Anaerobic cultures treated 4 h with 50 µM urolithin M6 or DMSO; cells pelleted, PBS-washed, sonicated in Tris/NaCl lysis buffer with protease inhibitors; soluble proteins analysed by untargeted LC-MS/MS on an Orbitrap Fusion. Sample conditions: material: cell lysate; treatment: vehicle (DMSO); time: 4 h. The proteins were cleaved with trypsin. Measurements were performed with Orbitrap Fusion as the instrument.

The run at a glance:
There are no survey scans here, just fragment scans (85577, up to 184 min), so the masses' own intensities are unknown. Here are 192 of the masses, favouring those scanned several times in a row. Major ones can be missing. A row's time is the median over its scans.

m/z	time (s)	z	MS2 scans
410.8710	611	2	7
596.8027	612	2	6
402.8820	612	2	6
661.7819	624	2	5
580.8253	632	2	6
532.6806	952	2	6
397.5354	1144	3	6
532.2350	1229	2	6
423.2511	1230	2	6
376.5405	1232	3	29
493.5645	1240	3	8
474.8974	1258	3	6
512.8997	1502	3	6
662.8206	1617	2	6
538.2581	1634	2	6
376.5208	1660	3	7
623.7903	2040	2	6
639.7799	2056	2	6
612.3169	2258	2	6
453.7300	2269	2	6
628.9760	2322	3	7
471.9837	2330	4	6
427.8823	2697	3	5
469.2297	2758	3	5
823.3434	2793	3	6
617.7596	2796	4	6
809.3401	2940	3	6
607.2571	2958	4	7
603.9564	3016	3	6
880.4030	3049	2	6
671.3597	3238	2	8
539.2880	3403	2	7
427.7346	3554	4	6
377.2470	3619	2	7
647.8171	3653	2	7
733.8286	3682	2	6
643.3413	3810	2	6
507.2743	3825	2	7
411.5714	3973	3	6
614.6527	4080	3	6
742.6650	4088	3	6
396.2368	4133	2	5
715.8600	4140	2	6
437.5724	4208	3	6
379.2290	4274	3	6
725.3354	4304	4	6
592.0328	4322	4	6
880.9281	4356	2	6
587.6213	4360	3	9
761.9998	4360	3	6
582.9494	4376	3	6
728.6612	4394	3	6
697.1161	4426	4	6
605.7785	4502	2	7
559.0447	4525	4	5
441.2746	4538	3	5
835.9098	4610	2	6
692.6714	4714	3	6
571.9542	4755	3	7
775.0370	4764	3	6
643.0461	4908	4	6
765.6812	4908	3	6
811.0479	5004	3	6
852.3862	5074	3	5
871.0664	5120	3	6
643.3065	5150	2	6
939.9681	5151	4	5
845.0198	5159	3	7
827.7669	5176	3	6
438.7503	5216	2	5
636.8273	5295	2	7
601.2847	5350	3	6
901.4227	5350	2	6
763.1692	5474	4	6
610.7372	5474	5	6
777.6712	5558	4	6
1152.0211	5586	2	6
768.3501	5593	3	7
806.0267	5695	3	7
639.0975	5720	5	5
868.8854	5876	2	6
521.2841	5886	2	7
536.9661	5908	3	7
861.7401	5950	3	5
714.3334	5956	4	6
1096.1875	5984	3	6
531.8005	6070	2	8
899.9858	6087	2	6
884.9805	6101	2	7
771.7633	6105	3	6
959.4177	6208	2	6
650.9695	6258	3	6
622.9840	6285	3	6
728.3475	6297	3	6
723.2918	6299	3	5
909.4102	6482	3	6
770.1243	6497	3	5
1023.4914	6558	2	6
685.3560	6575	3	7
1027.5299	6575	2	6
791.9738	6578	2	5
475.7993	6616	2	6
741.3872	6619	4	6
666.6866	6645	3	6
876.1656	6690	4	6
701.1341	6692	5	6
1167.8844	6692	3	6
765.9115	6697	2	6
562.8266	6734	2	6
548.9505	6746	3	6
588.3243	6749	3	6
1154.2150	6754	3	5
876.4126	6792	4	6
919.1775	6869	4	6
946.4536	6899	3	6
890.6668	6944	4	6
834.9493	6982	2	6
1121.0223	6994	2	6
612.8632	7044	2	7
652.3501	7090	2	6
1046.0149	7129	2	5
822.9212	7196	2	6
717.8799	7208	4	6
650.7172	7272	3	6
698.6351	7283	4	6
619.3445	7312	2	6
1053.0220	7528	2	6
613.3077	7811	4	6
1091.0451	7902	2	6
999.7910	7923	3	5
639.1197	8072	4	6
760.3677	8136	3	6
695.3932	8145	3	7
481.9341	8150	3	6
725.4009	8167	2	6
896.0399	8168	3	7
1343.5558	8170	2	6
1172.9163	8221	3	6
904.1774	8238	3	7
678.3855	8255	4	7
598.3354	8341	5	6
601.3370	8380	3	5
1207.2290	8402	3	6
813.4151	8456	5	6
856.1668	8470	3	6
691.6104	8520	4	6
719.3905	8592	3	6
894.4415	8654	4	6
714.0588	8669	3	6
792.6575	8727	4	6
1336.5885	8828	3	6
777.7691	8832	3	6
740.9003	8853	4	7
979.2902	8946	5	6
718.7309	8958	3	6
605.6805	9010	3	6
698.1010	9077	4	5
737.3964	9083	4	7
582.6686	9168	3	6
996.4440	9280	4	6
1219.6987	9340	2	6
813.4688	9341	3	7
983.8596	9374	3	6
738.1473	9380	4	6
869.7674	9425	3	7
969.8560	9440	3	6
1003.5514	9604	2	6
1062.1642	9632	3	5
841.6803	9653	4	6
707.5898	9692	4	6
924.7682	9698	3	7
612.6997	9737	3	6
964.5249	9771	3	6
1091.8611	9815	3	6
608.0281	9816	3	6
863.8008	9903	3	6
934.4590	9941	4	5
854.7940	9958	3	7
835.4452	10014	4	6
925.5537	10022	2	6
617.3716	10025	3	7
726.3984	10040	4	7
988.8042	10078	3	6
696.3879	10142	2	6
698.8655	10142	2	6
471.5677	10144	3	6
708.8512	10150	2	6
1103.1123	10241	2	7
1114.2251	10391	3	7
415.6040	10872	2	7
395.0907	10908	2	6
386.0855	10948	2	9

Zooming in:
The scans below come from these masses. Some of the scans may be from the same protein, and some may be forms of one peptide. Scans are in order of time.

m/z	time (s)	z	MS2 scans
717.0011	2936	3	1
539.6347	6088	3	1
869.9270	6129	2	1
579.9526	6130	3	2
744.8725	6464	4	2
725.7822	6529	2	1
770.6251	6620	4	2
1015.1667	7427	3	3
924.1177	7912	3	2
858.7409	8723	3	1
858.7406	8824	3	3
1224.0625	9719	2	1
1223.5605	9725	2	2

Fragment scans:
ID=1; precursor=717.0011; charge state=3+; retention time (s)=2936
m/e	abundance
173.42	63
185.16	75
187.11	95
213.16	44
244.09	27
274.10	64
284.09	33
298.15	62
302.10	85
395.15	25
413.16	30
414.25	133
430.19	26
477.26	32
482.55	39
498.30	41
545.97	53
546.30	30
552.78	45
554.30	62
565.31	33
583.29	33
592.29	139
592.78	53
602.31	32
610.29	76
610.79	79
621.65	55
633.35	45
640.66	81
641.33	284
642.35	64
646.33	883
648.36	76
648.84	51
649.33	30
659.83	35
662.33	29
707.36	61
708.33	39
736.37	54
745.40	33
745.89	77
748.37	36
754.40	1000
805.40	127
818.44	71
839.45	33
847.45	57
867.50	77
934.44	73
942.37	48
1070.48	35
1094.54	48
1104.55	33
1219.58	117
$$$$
Best candidate: unknown

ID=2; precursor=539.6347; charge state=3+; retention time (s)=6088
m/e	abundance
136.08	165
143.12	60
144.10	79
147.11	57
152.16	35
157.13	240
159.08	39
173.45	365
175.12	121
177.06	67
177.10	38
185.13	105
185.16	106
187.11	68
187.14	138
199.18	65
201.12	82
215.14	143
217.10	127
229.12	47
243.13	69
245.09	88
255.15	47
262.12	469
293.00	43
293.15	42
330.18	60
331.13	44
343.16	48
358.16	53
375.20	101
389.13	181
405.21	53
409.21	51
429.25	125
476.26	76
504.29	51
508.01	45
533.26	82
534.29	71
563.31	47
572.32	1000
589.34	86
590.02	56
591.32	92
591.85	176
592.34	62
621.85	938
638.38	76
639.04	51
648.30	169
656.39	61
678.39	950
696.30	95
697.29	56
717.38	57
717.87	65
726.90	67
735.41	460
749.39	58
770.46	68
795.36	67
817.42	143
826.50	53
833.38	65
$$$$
Best candidate: FNLVGRLPEGVYPR (very strong)
Protein: 3-isopropylmalate dehydratase large subunit (leuC, A0ABV2FTE6, Enterocloster citroniae)
Fragment matches: 136.08 [imm. Y]; 175.12 [y1]; 245.09 [b2-NH3]; 255.15 [y2-NH3]; 262.12 [b2]; 375.20 [b3]; 409.21 [y7^2]; 563.31 [y10-H2O^2]; 572.32 [y10^2]; 591.32 [y5]; 621.85 [y11^2]; 678.39 [y12^2]; 726.90 [y13-NH3^2]; 735.41 [y13^2]; 817.42 [y7]

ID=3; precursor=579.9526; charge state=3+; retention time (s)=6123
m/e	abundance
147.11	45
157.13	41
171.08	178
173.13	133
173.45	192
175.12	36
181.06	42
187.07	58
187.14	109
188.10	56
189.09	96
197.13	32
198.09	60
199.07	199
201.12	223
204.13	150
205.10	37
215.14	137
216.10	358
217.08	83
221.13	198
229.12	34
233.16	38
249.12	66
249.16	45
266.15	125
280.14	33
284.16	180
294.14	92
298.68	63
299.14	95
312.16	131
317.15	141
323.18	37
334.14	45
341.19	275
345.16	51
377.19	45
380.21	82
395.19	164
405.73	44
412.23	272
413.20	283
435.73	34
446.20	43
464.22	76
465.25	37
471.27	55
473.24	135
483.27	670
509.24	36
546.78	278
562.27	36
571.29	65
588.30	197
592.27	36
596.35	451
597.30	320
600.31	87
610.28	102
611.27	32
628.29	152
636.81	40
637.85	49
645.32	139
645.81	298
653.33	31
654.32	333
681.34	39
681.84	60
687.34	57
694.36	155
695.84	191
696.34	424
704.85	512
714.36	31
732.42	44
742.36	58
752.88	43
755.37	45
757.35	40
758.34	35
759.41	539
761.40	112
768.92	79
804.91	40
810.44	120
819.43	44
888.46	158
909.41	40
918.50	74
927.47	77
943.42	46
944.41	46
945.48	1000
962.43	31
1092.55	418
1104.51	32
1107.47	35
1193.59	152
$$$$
Best candidate: ESITNTFGEYLAAHGK (very strong)
Protein: 2,3-bisphosphoglycerate-independent phosphoglycerate mutase (gpmI, C0CYP2, [Clostridium] asparagiforme)
Fragment matches: 147.11 [y1]; 173.13 [internal SI-CO]; 187.07 [internal GE]; 187.14 [internal IT-CO]; 188.10 [internal TN-CO]; 189.09 [a2]; 197.13 [internal IT-H2O]; 198.09 [internal TN-H2O]; 199.07 [b2-H2O]; 201.12 [internal SI]; 204.13 [y2]; 205.10 [internal FG]; 215.14 [internal IT]; 216.10 [internal TN]; 217.08 [b2]; 221.13 [internal TF-CO]; 249.12 [internal TF]; 280.14 [internal AAH]; 298.68 [y6^2]; 299.14 [internal TNT-H2O]; 312.16 [b3-H2O]; 317.15 [internal TNT]; 323.18 [y3-H2O]; 334.14 [internal FGE]; 341.19 [y3]; 380.21 [y7^2]; 412.23 [y4]; 413.20 [b4-H2O]; 435.73 [y8-H2O^2]; 473.24 [y9^2]; 483.27 [y5]; 546.78 [y10^2]; 588.30 [y11-H2O^2]; 596.35 [y6]; 597.30 [y11^2]; 628.29 [b6-H2O]; 645.32 [y12-H2O^2]; 645.81 [y12-NH3^2]; 654.32 [y12^2]; 695.84 [y13-H2O^2]; 696.34 [y13-NH3^2]; 704.85 [y13^2]; 752.88 [y14-NH3^2]; 759.41 [y7]; 804.91 [y15^2]; 888.46 [y8]; 927.47 [y9-H2O]; 945.48 [y9]; 1092.55 [y10]; 1193.59 [y11]

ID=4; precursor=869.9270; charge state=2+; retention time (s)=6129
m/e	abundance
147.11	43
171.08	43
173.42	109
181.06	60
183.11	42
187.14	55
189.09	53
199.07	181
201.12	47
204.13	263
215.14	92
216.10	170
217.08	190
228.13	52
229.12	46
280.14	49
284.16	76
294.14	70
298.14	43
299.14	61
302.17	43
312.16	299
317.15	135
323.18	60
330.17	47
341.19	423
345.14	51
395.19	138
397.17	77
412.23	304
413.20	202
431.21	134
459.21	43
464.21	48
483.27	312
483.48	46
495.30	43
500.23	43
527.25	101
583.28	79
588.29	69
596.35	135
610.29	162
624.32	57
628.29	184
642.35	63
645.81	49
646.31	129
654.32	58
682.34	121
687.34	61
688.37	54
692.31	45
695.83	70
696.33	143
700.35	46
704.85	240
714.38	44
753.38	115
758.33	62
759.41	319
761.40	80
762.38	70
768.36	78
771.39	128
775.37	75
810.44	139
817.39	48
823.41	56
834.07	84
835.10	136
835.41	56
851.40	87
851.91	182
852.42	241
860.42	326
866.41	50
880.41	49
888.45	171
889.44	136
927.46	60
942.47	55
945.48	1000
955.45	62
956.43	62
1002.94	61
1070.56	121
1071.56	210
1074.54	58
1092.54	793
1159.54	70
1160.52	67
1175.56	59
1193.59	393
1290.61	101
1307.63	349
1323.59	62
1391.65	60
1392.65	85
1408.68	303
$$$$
Best candidate: ESITNTFGEYLAAHGK picked at isotope +1 (very strong)
Protein: 2,3-bisphosphoglycerate-independent phosphoglycerate mutase (gpmI, C0CYP2, [Clostridium] asparagiforme)
Fragment matches: 147.11 [y1]; 183.11 [internal SI-H2O]; 187.14 [internal IT-CO]; 189.09 [a2]; 199.07 [b2-H2O]; 201.12 [internal SI]; 204.13 [y2]; 215.14 [internal IT]; 216.10 [internal TN]; 217.08 [b2]; 280.14 [internal AAH]; 299.14 [internal TNT-H2O]; 302.17 [a3]; 312.16 [b3-H2O]; 317.15 [internal TNT]; 323.18 [y3-H2O]; 330.17 [b3]; 341.19 [y3]; 412.23 [y4]; 413.20 [b4-H2O]; 431.21 [b4]; 464.21 [internal TNTF]; 483.27 [y5]; 527.25 [b5-H2O]; 588.29 [y11-H2O^2]; 596.35 [y6]; 628.29 [b6-H2O]; 645.81 [y12-NH3^2]; 646.31 [b6]; 654.32 [y12^2]; 696.33 [y13-NH3^2]; 704.85 [y13^2]; 759.41 [y7]; 775.37 [b7-H2O]; 860.42 [precursor-H2O^2]; 888.45 [y8]; 945.48 [y9]; 1074.54 [y10-H2O]; 1092.54 [y10]; 1193.59 [y11]; 1290.61 [y12-NH3]; 1307.63 [y12]; 1391.65 [y13-NH3]; 1392.65 [y13-NH3 iso1]; 1408.68 [y13]

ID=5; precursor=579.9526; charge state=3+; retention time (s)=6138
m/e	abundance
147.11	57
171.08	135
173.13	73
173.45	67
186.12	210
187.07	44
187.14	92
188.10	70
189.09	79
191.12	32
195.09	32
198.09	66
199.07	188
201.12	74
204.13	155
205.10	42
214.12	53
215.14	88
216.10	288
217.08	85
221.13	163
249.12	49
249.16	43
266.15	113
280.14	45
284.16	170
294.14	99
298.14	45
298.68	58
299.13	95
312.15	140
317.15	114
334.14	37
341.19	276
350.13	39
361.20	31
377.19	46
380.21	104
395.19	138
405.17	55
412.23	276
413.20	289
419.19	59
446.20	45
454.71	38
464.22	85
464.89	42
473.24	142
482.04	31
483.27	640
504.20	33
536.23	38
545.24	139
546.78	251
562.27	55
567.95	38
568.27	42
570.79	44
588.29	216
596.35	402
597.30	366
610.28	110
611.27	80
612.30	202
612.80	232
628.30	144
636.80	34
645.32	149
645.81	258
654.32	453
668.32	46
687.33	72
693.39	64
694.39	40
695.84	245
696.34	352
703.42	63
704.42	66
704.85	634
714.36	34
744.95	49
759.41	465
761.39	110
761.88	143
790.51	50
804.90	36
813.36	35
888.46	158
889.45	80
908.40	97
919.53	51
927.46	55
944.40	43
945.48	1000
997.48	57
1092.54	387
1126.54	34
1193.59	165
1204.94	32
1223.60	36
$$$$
Same precursor as scan 3 and at about the same time. Recurring here: scan 3's y9^2, y10, y10^2, y11, y11^2, y12^2, y13^2 and y15^2.
Best candidate: ESITNTFGEYLAAHGK (very strong)
Protein: 2,3-bisphosphoglycerate-independent phosphoglycerate mutase (gpmI, C0CYP2, [Clostridium] asparagiforme)
Fragment matches: 147.11 [y1]; 173.13 [internal SI-CO]; 186.12 [y2-H2O]; 187.07 [internal GE]; 187.14 [internal IT-CO]; 188.10 [internal TN-CO]; 189.09 [a2]; 195.09 [internal HG]; 198.09 [internal TN-H2O]; 199.07 [b2-H2O]; 201.12 [internal SI]; 204.13 [y2]; 205.10 [internal FG]; 215.14 [internal IT]; 216.10 [internal TN]; 217.08 [b2]; 221.13 [internal TF-CO]; 249.12 [internal TF]; 280.14 [internal AAH]; 298.68 [y6^2]; 299.13 [internal TNT-H2O]; 312.15 [b3-H2O]; 317.15 [internal TNT]; 334.14 [internal FGE]; 341.19 [y3]; 350.13 [internal GEY]; 380.21 [y7^2]; 412.23 [y4]; 413.20 [b4-H2O]; 473.24 [y9^2]; 483.27 [y5]; 546.78 [y10^2]; 588.29 [y11-H2O^2]; 596.35 [y6]; 597.30 [y11^2]; 628.30 [b6-H2O]; 645.32 [y12-H2O^2]; 645.81 [y12-NH3^2]; 654.32 [y12^2]; 695.84 [y13-H2O^2]; 696.34 [y13-NH3^2]; 704.85 [y13^2]; 759.41 [y7]; 761.39 [y14^2]; 804.90 [y15^2]; 888.46 [y8]; 927.46 [y9-H2O]; 945.48 [y9]; 1092.54 [y10]; 1193.59 [y11]

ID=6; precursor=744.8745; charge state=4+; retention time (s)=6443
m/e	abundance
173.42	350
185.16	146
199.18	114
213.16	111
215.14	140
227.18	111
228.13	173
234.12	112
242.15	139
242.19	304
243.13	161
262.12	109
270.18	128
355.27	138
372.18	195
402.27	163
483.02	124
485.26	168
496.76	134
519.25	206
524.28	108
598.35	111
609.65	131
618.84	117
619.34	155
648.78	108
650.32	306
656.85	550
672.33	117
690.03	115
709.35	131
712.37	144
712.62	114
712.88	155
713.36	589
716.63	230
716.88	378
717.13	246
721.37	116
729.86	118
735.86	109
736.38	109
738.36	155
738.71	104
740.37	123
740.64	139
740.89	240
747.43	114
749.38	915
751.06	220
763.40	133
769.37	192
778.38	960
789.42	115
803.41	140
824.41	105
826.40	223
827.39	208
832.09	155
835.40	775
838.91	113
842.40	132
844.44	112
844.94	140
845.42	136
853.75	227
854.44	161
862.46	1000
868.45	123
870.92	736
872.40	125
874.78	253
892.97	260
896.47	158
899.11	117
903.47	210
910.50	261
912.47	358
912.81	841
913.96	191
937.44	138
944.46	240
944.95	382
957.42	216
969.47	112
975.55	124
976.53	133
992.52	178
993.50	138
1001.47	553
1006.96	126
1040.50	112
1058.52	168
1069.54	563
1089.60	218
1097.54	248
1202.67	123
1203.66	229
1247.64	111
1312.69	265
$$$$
Best candidate: SGKYDVVIINFANPDM(ox)VGHTGVEDAAIK (strong)
Protein: 2,3-bisphosphoglycerate-independent phosphoglycerate mutase (gpmI, C0CYP2, [Clostridium] asparagiforme)
Fragment matches: 242.19 [y2-H2O]; 402.27 [y4]; 519.25 [y15^3]; 618.84 [b11^2]; 619.34 [b11^2 iso1]; 650.32 [b6]; 672.33 [y13^2]; 740.37 [precursor-H2O^4]; 749.38 [b7]; 769.37 [y15-H2O^2]; 778.38 [y15^2]; 826.40 [y16-H2O^2]; 835.40 [y16^2]; 862.46 [b8]; 870.92 [y17^2]; 903.47 [y9]; 944.46 [y18^2]; 944.95 [y18^2 iso1]; 969.47 [y19-CH4SO^2]; 975.55 [b9]; 1001.47 [y19^2]; 1089.60 [b10]; 1097.54 [y11]

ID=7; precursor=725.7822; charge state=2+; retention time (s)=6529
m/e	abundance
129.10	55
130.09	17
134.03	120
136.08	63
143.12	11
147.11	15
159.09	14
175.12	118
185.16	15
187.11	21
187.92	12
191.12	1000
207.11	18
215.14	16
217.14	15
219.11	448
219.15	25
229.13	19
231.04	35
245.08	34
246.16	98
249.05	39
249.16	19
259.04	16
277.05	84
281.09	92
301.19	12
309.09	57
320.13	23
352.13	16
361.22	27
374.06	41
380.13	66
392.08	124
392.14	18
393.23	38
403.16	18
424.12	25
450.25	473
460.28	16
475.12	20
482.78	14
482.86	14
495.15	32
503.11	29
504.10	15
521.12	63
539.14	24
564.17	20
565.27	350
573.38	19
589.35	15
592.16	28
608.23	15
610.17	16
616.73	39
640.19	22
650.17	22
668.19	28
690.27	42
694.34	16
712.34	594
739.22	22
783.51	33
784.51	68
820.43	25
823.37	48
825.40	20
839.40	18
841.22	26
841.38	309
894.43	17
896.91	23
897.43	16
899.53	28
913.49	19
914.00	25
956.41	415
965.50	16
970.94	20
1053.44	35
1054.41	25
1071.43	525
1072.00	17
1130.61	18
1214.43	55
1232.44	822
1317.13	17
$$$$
Best candidate: AFC[+58.0055]DDEFDGFAR (strong)
Protein: 2,3-bisphosphoglycerate-independent phosphoglycerate mutase (gpmI, C0CYP2, [Clostridium] asparagiforme)
Fragment matches: 175.12 [y1]; 191.12 [a2]; 219.11 [b2]; 229.13 [y2-NH3]; 245.08 [internal DE]; 246.16 [y2]; 249.05 [internal C[+58.0055]D-CO]; 277.05 [internal C[+58.0055]D]; 281.09 [internal FC[+58.0055]-CO]; 309.09 [internal FC[+58.0055]]; 320.13 [internal FDG]; 352.13 [a3]; 380.13 [b3]; 392.08 [internal C[+58.0055]DD]; 393.23 [y3]; 424.12 [internal FC[+58.0055]D]; 450.25 [y4]; 495.15 [b4]; 521.12 [internal C[+58.0055]DDE]; 539.14 [internal FC[+58.0055]DD]; 565.27 [y5]; 610.17 [b5]; 616.73 [y10^2]; 712.34 [y6]; 739.22 [b6]; 823.37 [y7-H2O]; 841.38 [y7]; 956.41 [y8]; 1054.41 [y9-NH3]; 1071.43 [y9]; 1232.44 [y10]

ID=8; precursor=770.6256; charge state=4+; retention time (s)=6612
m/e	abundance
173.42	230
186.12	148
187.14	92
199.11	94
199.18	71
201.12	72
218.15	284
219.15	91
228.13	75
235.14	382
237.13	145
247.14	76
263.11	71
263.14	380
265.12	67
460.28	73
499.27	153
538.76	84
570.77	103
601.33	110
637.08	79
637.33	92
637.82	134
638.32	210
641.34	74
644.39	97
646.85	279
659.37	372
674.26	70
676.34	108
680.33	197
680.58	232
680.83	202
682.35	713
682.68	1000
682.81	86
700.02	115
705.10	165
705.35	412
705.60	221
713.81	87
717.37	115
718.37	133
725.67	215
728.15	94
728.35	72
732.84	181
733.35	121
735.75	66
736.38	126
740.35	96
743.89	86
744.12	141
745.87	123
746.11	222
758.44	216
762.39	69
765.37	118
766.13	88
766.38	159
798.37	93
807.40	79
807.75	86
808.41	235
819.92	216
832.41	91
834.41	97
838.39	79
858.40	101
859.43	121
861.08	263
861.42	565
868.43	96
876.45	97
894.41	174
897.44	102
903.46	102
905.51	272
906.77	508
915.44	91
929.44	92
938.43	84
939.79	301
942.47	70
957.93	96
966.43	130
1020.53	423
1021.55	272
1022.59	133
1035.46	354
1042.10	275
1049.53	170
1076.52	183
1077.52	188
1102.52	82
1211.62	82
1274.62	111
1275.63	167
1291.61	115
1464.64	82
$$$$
Best candidate: VYVHC[+58.0055]FLDGRDTPPESGKDFVAQLEAK (strong)
Protein: 2,3-bisphosphoglycerate-independent phosphoglycerate mutase (gpmI, C0CYP2, [Clostridium] asparagiforme)
Fragment matches: 201.12 [y2-NH3]; 218.15 [y2]; 235.14 [a2]; 263.14 [b2]; 460.28 [y4]; 499.27 [b4]; 646.85 [y12^2]; 659.37 [y6]; 682.35 [y19^3]; 682.68 [y19^3 iso1]; 725.67 [b19^3]; 732.84 [b12^2]; 758.44 [y7]; 766.13 [precursor-H2O^4]; 766.38 [precursor-NH3^4]; 807.40 [y22^3]; 808.41 [y15^2]; 861.08 [y23^3]; 861.42 [y23^3 iso1]; 894.41 [b15^2]; 905.51 [y8]; 906.77 [y24^3]; 939.79 [y25^3]; 957.93 [b17-NH3^2]; 966.43 [b17^2]; 1020.53 [y9]; 1035.46 [b8]; 1464.64 [b12]

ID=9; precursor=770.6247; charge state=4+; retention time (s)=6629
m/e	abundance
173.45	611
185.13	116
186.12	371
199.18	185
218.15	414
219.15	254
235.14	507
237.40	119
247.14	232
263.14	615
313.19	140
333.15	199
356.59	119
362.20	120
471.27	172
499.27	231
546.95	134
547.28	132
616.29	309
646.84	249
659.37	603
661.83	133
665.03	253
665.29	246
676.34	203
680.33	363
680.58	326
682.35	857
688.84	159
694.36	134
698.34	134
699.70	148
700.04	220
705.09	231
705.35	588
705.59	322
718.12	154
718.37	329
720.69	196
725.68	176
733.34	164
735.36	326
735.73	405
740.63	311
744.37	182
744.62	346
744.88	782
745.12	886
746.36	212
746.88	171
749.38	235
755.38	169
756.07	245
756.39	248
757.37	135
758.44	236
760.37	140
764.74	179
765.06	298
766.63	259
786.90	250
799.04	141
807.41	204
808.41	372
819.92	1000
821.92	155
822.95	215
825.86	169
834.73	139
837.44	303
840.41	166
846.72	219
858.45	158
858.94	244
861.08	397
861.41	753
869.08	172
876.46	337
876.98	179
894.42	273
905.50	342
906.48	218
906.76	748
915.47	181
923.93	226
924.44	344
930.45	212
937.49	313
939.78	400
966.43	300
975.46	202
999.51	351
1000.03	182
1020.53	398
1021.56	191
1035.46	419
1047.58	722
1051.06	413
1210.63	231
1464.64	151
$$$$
The same precursor as scan 8 and at about the same time. Shared peaks include scan 8's y9, y12^2, y15^2, y19^3, y22^3, y23^3, y24^3 and y25^3.
Best candidate: VYVHC[+58.0055]FLDGRDTPPESGKDFVAQLEAK (strong)
Protein: 2,3-bisphosphoglycerate-independent phosphoglycerate mutase (gpmI, C0CYP2, [Clostridium] asparagiforme)
Fragment matches: 218.15 [y2]; 235.14 [a2]; 263.14 [b2]; 313.19 [internal AQL]; 362.20 [b3]; 471.27 [a4]; 499.27 [b4]; 616.29 [b10-NH3^2]; 646.84 [y12^2]; 659.37 [y6]; 682.35 [y19^3]; 705.09 [y25^4]; 705.35 [y25^4 iso1]; 705.59 [y25^4 iso2]; 720.69 [y20^3]; 725.68 [b19^3]; 758.44 [y7]; 807.41 [y22^3]; 808.41 [y15^2]; 858.94 [y16^2]; 861.08 [y23^3]; 861.41 [y23^3 iso1]; 894.42 [b15^2]; 905.50 [y8]; 906.76 [y24^3]; 939.78 [y25^3]; 966.43 [b17^2]; 1020.53 [y9]; 1035.46 [b8]; 1464.64 [b12]

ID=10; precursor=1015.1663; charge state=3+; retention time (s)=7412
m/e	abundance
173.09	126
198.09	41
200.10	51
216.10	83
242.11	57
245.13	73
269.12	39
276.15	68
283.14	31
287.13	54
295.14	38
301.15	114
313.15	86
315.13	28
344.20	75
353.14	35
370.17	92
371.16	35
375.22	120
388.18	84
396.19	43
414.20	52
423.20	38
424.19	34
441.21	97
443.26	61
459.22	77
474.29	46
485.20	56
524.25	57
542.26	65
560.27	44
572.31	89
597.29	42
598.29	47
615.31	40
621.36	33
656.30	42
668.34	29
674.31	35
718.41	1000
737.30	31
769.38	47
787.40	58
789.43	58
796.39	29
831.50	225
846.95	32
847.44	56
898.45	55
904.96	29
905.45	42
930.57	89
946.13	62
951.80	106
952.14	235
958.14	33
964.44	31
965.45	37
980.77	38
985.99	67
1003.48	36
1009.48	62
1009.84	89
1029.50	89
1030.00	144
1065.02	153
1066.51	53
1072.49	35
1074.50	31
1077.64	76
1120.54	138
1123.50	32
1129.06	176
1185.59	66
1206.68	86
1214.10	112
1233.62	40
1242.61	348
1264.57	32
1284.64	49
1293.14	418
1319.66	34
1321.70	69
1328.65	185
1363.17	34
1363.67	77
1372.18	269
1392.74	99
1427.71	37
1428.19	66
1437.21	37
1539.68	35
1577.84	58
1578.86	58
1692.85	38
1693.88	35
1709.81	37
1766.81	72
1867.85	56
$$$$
Best candidate: TAQSATGGIQASYDDGKADEFVIPFVVEK (very strong)
Protein: 2,3-bisphosphoglycerate-independent phosphoglycerate mutase (gpmI, C0CYP2, [Clostridium] asparagiforme)
Fragment matches: 173.09 [b2]; 198.09 [internal QS-H2O]; 200.10 [internal AQ]; 216.10 [internal QS]; 245.13 [internal PF]; 269.12 [internal AQS-H2O]; 276.15 [y2]; 283.14 [b3-H2O]; 287.13 [internal AQS]; 301.15 [b3]; 344.20 [internal PFV]; 370.17 [b4-H2O]; 371.16 [b4-NH3]; 375.22 [y3]; 388.18 [b4]; 441.21 [b5-H2O]; 443.26 [internal PFVV]; 459.22 [b5]; 474.29 [y4]; 542.26 [b6-H2O]; 560.27 [b6]; 572.31 [internal PFVVE]; 621.36 [y5]; 656.30 [b8-H2O]; 674.31 [b8]; 718.41 [y6]; 769.38 [b9-H2O]; 787.40 [b9]; 789.43 [y14^2]; 831.50 [y7]; 846.95 [y15^2]; 847.44 [y15^2 iso1]; 930.57 [y8]; 985.99 [y17^2]; 1029.50 [y18^2]; 1030.00 [y18^2 iso1]; 1065.02 [y19^2]; 1077.64 [y9]; 1120.54 [y20-NH3^2]; 1129.06 [y20^2]; 1185.59 [y21^2]; 1206.68 [y10]; 1214.10 [y22^2]; 1233.62 [y23-H2O^2]; 1242.61 [y23^2]; 1284.64 [y24-NH3^2]; 1293.14 [y24^2]; 1319.66 [y25-H2O^2]; 1321.70 [y11]; 1328.65 [y25^2]; 1363.17 [y26-H2O^2]; 1363.67 [y26-NH3^2]; 1372.18 [y26^2]; 1392.74 [y12]; 1577.84 [y14]

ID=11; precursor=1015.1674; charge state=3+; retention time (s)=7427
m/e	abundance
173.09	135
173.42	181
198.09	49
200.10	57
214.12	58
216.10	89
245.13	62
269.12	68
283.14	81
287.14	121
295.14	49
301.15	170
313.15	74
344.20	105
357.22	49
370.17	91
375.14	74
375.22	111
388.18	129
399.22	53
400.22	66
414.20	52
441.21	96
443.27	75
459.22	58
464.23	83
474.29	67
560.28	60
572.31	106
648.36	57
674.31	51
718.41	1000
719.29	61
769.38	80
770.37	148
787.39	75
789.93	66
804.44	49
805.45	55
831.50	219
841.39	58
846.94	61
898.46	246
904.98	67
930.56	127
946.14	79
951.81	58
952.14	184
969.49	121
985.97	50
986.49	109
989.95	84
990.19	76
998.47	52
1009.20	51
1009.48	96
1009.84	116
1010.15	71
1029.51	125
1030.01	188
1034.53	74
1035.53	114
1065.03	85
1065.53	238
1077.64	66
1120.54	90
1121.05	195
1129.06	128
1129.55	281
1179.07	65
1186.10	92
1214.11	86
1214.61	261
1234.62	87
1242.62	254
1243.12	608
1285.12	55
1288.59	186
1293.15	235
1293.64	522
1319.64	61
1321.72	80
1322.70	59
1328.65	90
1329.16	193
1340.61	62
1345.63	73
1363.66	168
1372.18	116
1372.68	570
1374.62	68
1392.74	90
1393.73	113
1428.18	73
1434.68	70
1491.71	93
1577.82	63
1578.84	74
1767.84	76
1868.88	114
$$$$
The same precursor as scan 10 and at about the same time. Recurring here: scan 10's y18^2, y19^2, y20^2, y22^2, y23^2, y24^2, y25^2 and y26^2.
Best candidate: TAQSATGGIQASYDDGKADEFVIPFVVEK (very strong)
Protein: 2,3-bisphosphoglycerate-independent phosphoglycerate mutase (gpmI, C0CYP2, [Clostridium] asparagiforme)
Fragment matches: 173.09 [b2]; 198.09 [internal TGG-H2O]; 216.10 [internal TGG]; 269.12 [internal AQS-H2O]; 283.14 [b3-H2O]; 287.14 [internal AQS]; 301.15 [b3]; 344.20 [internal PFV]; 357.22 [y3-H2O]; 370.17 [b4-H2O]; 375.22 [y3]; 388.18 [b4]; 400.22 [internal IQAS]; 441.21 [b5-H2O]; 443.27 [internal PFVV]; 459.22 [b5]; 474.29 [y4]; 560.28 [b6]; 572.31 [internal PFVVE]; 674.31 [b8]; 718.41 [y6]; 769.38 [b9-H2O]; 770.37 [b9-NH3]; 787.39 [b9]; 831.50 [y7]; 846.94 [y15^2]; 930.56 [y8]; 986.49 [b11]; 1009.48 [precursor-NH3^3]; 1029.51 [y18^2]; 1030.01 [y18^2 iso1]; 1065.03 [y19^2]; 1077.64 [y9]; 1120.54 [y20-NH3^2]; 1121.05 [y20-NH3^2 iso1]; 1129.06 [y20^2]; 1129.55 [y20^2 iso1]; 1214.11 [y22^2]; 1242.62 [y23^2]; 1243.12 [y23^2 iso1]; 1293.15 [y24^2]; 1293.64 [y24^2 iso1]; 1319.64 [y25-H2O^2]; 1321.72 [y11]; 1328.65 [y25^2]; 1329.16 [y25^2 iso1]; 1363.66 [y26-NH3^2]; 1372.18 [y26^2]; 1392.74 [y12]; 1393.73 [y12 iso1]

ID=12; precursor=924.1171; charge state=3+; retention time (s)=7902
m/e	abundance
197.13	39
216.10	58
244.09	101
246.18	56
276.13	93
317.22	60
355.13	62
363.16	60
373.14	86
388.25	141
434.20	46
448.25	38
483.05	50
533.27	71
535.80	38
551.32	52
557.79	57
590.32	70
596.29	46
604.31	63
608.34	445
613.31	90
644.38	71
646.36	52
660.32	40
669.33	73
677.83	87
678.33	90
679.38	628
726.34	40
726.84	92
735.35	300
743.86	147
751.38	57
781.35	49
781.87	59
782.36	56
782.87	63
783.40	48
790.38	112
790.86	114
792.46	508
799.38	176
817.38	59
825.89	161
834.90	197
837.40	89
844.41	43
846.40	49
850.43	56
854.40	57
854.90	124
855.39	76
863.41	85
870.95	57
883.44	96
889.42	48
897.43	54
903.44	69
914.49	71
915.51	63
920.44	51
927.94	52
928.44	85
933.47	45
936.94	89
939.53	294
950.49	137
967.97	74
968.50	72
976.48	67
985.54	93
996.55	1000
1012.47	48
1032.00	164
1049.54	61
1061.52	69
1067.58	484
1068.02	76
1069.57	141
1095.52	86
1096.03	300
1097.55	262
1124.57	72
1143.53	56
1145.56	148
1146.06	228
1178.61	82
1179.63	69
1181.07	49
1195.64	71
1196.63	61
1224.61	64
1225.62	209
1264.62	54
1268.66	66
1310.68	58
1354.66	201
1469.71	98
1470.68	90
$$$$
Best candidate: unknown

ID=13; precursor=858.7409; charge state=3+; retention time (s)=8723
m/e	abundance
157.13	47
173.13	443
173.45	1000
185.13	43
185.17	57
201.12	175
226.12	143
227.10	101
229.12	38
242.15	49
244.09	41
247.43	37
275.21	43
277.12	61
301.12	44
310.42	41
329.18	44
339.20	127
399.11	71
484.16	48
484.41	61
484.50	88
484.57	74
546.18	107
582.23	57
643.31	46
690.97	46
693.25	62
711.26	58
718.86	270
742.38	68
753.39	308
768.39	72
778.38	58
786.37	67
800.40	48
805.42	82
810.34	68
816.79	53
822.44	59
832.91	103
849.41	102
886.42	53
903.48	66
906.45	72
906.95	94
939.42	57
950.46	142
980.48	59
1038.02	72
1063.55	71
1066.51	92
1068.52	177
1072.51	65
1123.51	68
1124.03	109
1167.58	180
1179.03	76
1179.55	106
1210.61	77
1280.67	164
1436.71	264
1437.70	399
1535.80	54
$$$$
Best candidate: SIQDGDFFEVPEFLTAVENC[+58.0055]KK (strong)
Protein: 2,3-bisphosphoglycerate-independent phosphoglycerate mutase (gpmI, C0CYP2, [Clostridium] asparagiforme)
Fragment matches: 173.13 [a2]; 201.12 [b2]; 275.21 [y2]; 301.12 [internal QDG]; 329.18 [b3]; 718.86 [y12^2]; 768.39 [y13^2]; 778.38 [y6]; 832.91 [y14^2]; 849.41 [y7]; 906.45 [y15^2]; 906.95 [y15^2 iso1]; 950.46 [y8]; 1063.55 [y9]; 1123.51 [y19^2]; 1179.03 [y20-NH3^2]; 1210.61 [y10]; 1436.71 [y12]; 1437.70 [y12 iso1]

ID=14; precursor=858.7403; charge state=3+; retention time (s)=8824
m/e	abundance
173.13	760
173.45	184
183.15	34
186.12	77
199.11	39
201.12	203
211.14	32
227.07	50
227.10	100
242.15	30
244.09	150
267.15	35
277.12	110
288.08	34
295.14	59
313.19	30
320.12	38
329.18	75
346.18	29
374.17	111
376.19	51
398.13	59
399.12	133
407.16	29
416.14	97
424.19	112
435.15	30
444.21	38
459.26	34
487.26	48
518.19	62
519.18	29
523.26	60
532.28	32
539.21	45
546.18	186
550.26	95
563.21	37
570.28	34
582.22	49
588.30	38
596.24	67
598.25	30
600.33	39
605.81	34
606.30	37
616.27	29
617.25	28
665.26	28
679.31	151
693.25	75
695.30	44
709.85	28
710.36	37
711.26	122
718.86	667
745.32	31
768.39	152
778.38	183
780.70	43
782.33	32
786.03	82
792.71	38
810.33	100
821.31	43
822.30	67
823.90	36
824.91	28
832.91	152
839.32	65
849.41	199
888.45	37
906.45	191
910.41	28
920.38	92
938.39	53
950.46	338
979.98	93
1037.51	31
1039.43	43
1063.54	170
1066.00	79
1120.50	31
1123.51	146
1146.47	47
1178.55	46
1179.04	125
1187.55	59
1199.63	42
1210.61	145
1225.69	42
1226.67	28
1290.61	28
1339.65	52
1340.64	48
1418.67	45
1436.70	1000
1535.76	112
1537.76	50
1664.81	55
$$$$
The same precursor as scan 13, but 2 min later. The peaks in common include that scan's y9, y10, y12, y12^2, y13^2, y14^2, y15^2 and y19^2.
Best candidate: SIQDGDFFEVPEFLTAVENC[+58.0055]KK (strong)
Protein: 2,3-bisphosphoglycerate-independent phosphoglycerate mutase (gpmI, C0CYP2, [Clostridium] asparagiforme)
Fragment matches: 173.13 [a2]; 199.11 [internal PE-CO]; 201.12 [b2]; 227.10 [internal PE]; 242.15 [internal IQ]; 244.09 [internal QD]; 267.15 [internal FF-CO]; 277.12 [internal FE]; 288.08 [internal DGD]; 295.14 [internal FF]; 320.12 [internal GDF]; 329.18 [b3]; 374.17 [internal PEF]; 376.19 [internal FEV]; 416.14 [internal QDGD]; 424.19 [internal FFE]; 435.15 [internal DGDF]; 444.21 [b4]; 487.26 [internal PEFL]; 523.26 [internal FFEV]; 532.28 [y9^2]; 539.21 [internal DFFE]; 550.26 [y4]; 588.30 [internal PEFLT]; 598.25 [b6-H2O]; 605.81 [y10^2]; 679.31 [y5]; 709.85 [y12-H2O^2]; 710.36 [y12-H2O^2 iso1]; 718.86 [y12^2]; 745.32 [b7-H2O]; 768.39 [y13^2]; 778.38 [y6]; 823.90 [y14-H2O^2]; 832.91 [y14^2]; 849.41 [y7]; 906.45 [y15^2]; 950.46 [y8]; 979.98 [y16^2]; 1039.43 [b9]; 1063.54 [y9]; 1066.00 [y18^2]; 1120.50 [b10-H2O]; 1123.51 [y19^2]; 1178.55 [y20-H2O^2]; 1179.04 [y20-NH3^2]; 1187.55 [y20^2]; 1210.61 [y10]; 1339.65 [y11]; 1436.70 [y12]; 1535.76 [y13]; 1664.81 [y14]

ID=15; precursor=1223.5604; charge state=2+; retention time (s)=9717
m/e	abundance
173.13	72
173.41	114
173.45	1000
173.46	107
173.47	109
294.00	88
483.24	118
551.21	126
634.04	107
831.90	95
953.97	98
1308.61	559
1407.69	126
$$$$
Compared with scan 14, the neutral mass is about 128.09 Da lighter. Moved by the same mass: that scan's y5 to 551.21 (y4 here), y12 to 1308.61 (y11 here), y13 to 1407.69 (y12 here).
Best candidate: SIQDGDFFEVPEFLTAVENC[+58.0055]K (weak)
Protein: 2,3-bisphosphoglycerate-independent phosphoglycerate mutase (gpmI, C0CYP2, [Clostridium] asparagiforme), if the peptide is right
Fragment matches: 173.13 [a2]; 551.21 [y4]; 1308.61 [y11]; 1407.69 [y12]

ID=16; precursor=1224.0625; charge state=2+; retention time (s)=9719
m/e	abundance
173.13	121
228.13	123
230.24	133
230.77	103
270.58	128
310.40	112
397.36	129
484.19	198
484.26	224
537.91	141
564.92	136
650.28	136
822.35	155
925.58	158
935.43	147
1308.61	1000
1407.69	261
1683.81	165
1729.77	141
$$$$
Best candidate: SIQDGDFFEVPEFLTAVENC[+58.0055]K picked at isotope +1 (strong)
Protein: 2,3-bisphosphoglycerate-independent phosphoglycerate mutase (gpmI, C0CYP2, [Clostridium] asparagiforme)
Fragment matches: 173.13 [a2]; 650.28 [y5]; 822.35 [y7]; 1308.61 [y11]; 1407.69 [y12]; 1683.81 [y14]

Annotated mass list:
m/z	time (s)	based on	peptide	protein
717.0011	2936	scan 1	unknown	-
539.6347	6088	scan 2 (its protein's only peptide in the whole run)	FNLVGRLPEGVYPR	leuC (rests on one peptide)
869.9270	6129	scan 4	ESITNTFGEYLAAHGK picked at isotope +1	gpmI
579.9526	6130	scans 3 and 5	ESITNTFGEYLAAHGK	gpmI
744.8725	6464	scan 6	SGKYDVVIINFANPDM(ox)VGHTGVEDAAIK	gpmI
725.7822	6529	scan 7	AFC[+58.0055]DDEFDGFAR	gpmI
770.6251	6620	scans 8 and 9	VYVHC[+58.0055]FLDGRDTPPESGKDFVAQLEAK	gpmI
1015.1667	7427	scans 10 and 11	TAQSATGGIQASYDDGKADEFVIPFVVEK	gpmI
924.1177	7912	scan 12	unknown	-
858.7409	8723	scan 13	SIQDGDFFEVPEFLTAVENC[+58.0055]KK	gpmI
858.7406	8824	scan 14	SIQDGDFFEVPEFLTAVENC[+58.0055]KK	gpmI
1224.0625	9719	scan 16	SIQDGDFFEVPEFLTAVENC[+58.0055]K picked at isotope +1	gpmI
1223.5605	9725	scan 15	SIQDGDFFEVPEFLTAVENC[+58.0055]K (uncertain)	gpmI, if the peptide is right

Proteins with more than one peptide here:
- Scans 3, 4, 5, 6, 7, 8, 9, 10, 11, 13, 14 and 16: 7 peptides of 2,3-bisphosphoglycerate-independent phosphoglycerate mutase (gpmI, C0CYP2, [Clostridium] asparagiforme). These scans cover residues 77-98, 136-162, 204-232, 262-273, 301-316 and 380-407 of its 505 residues. Scan 15 may belong here too.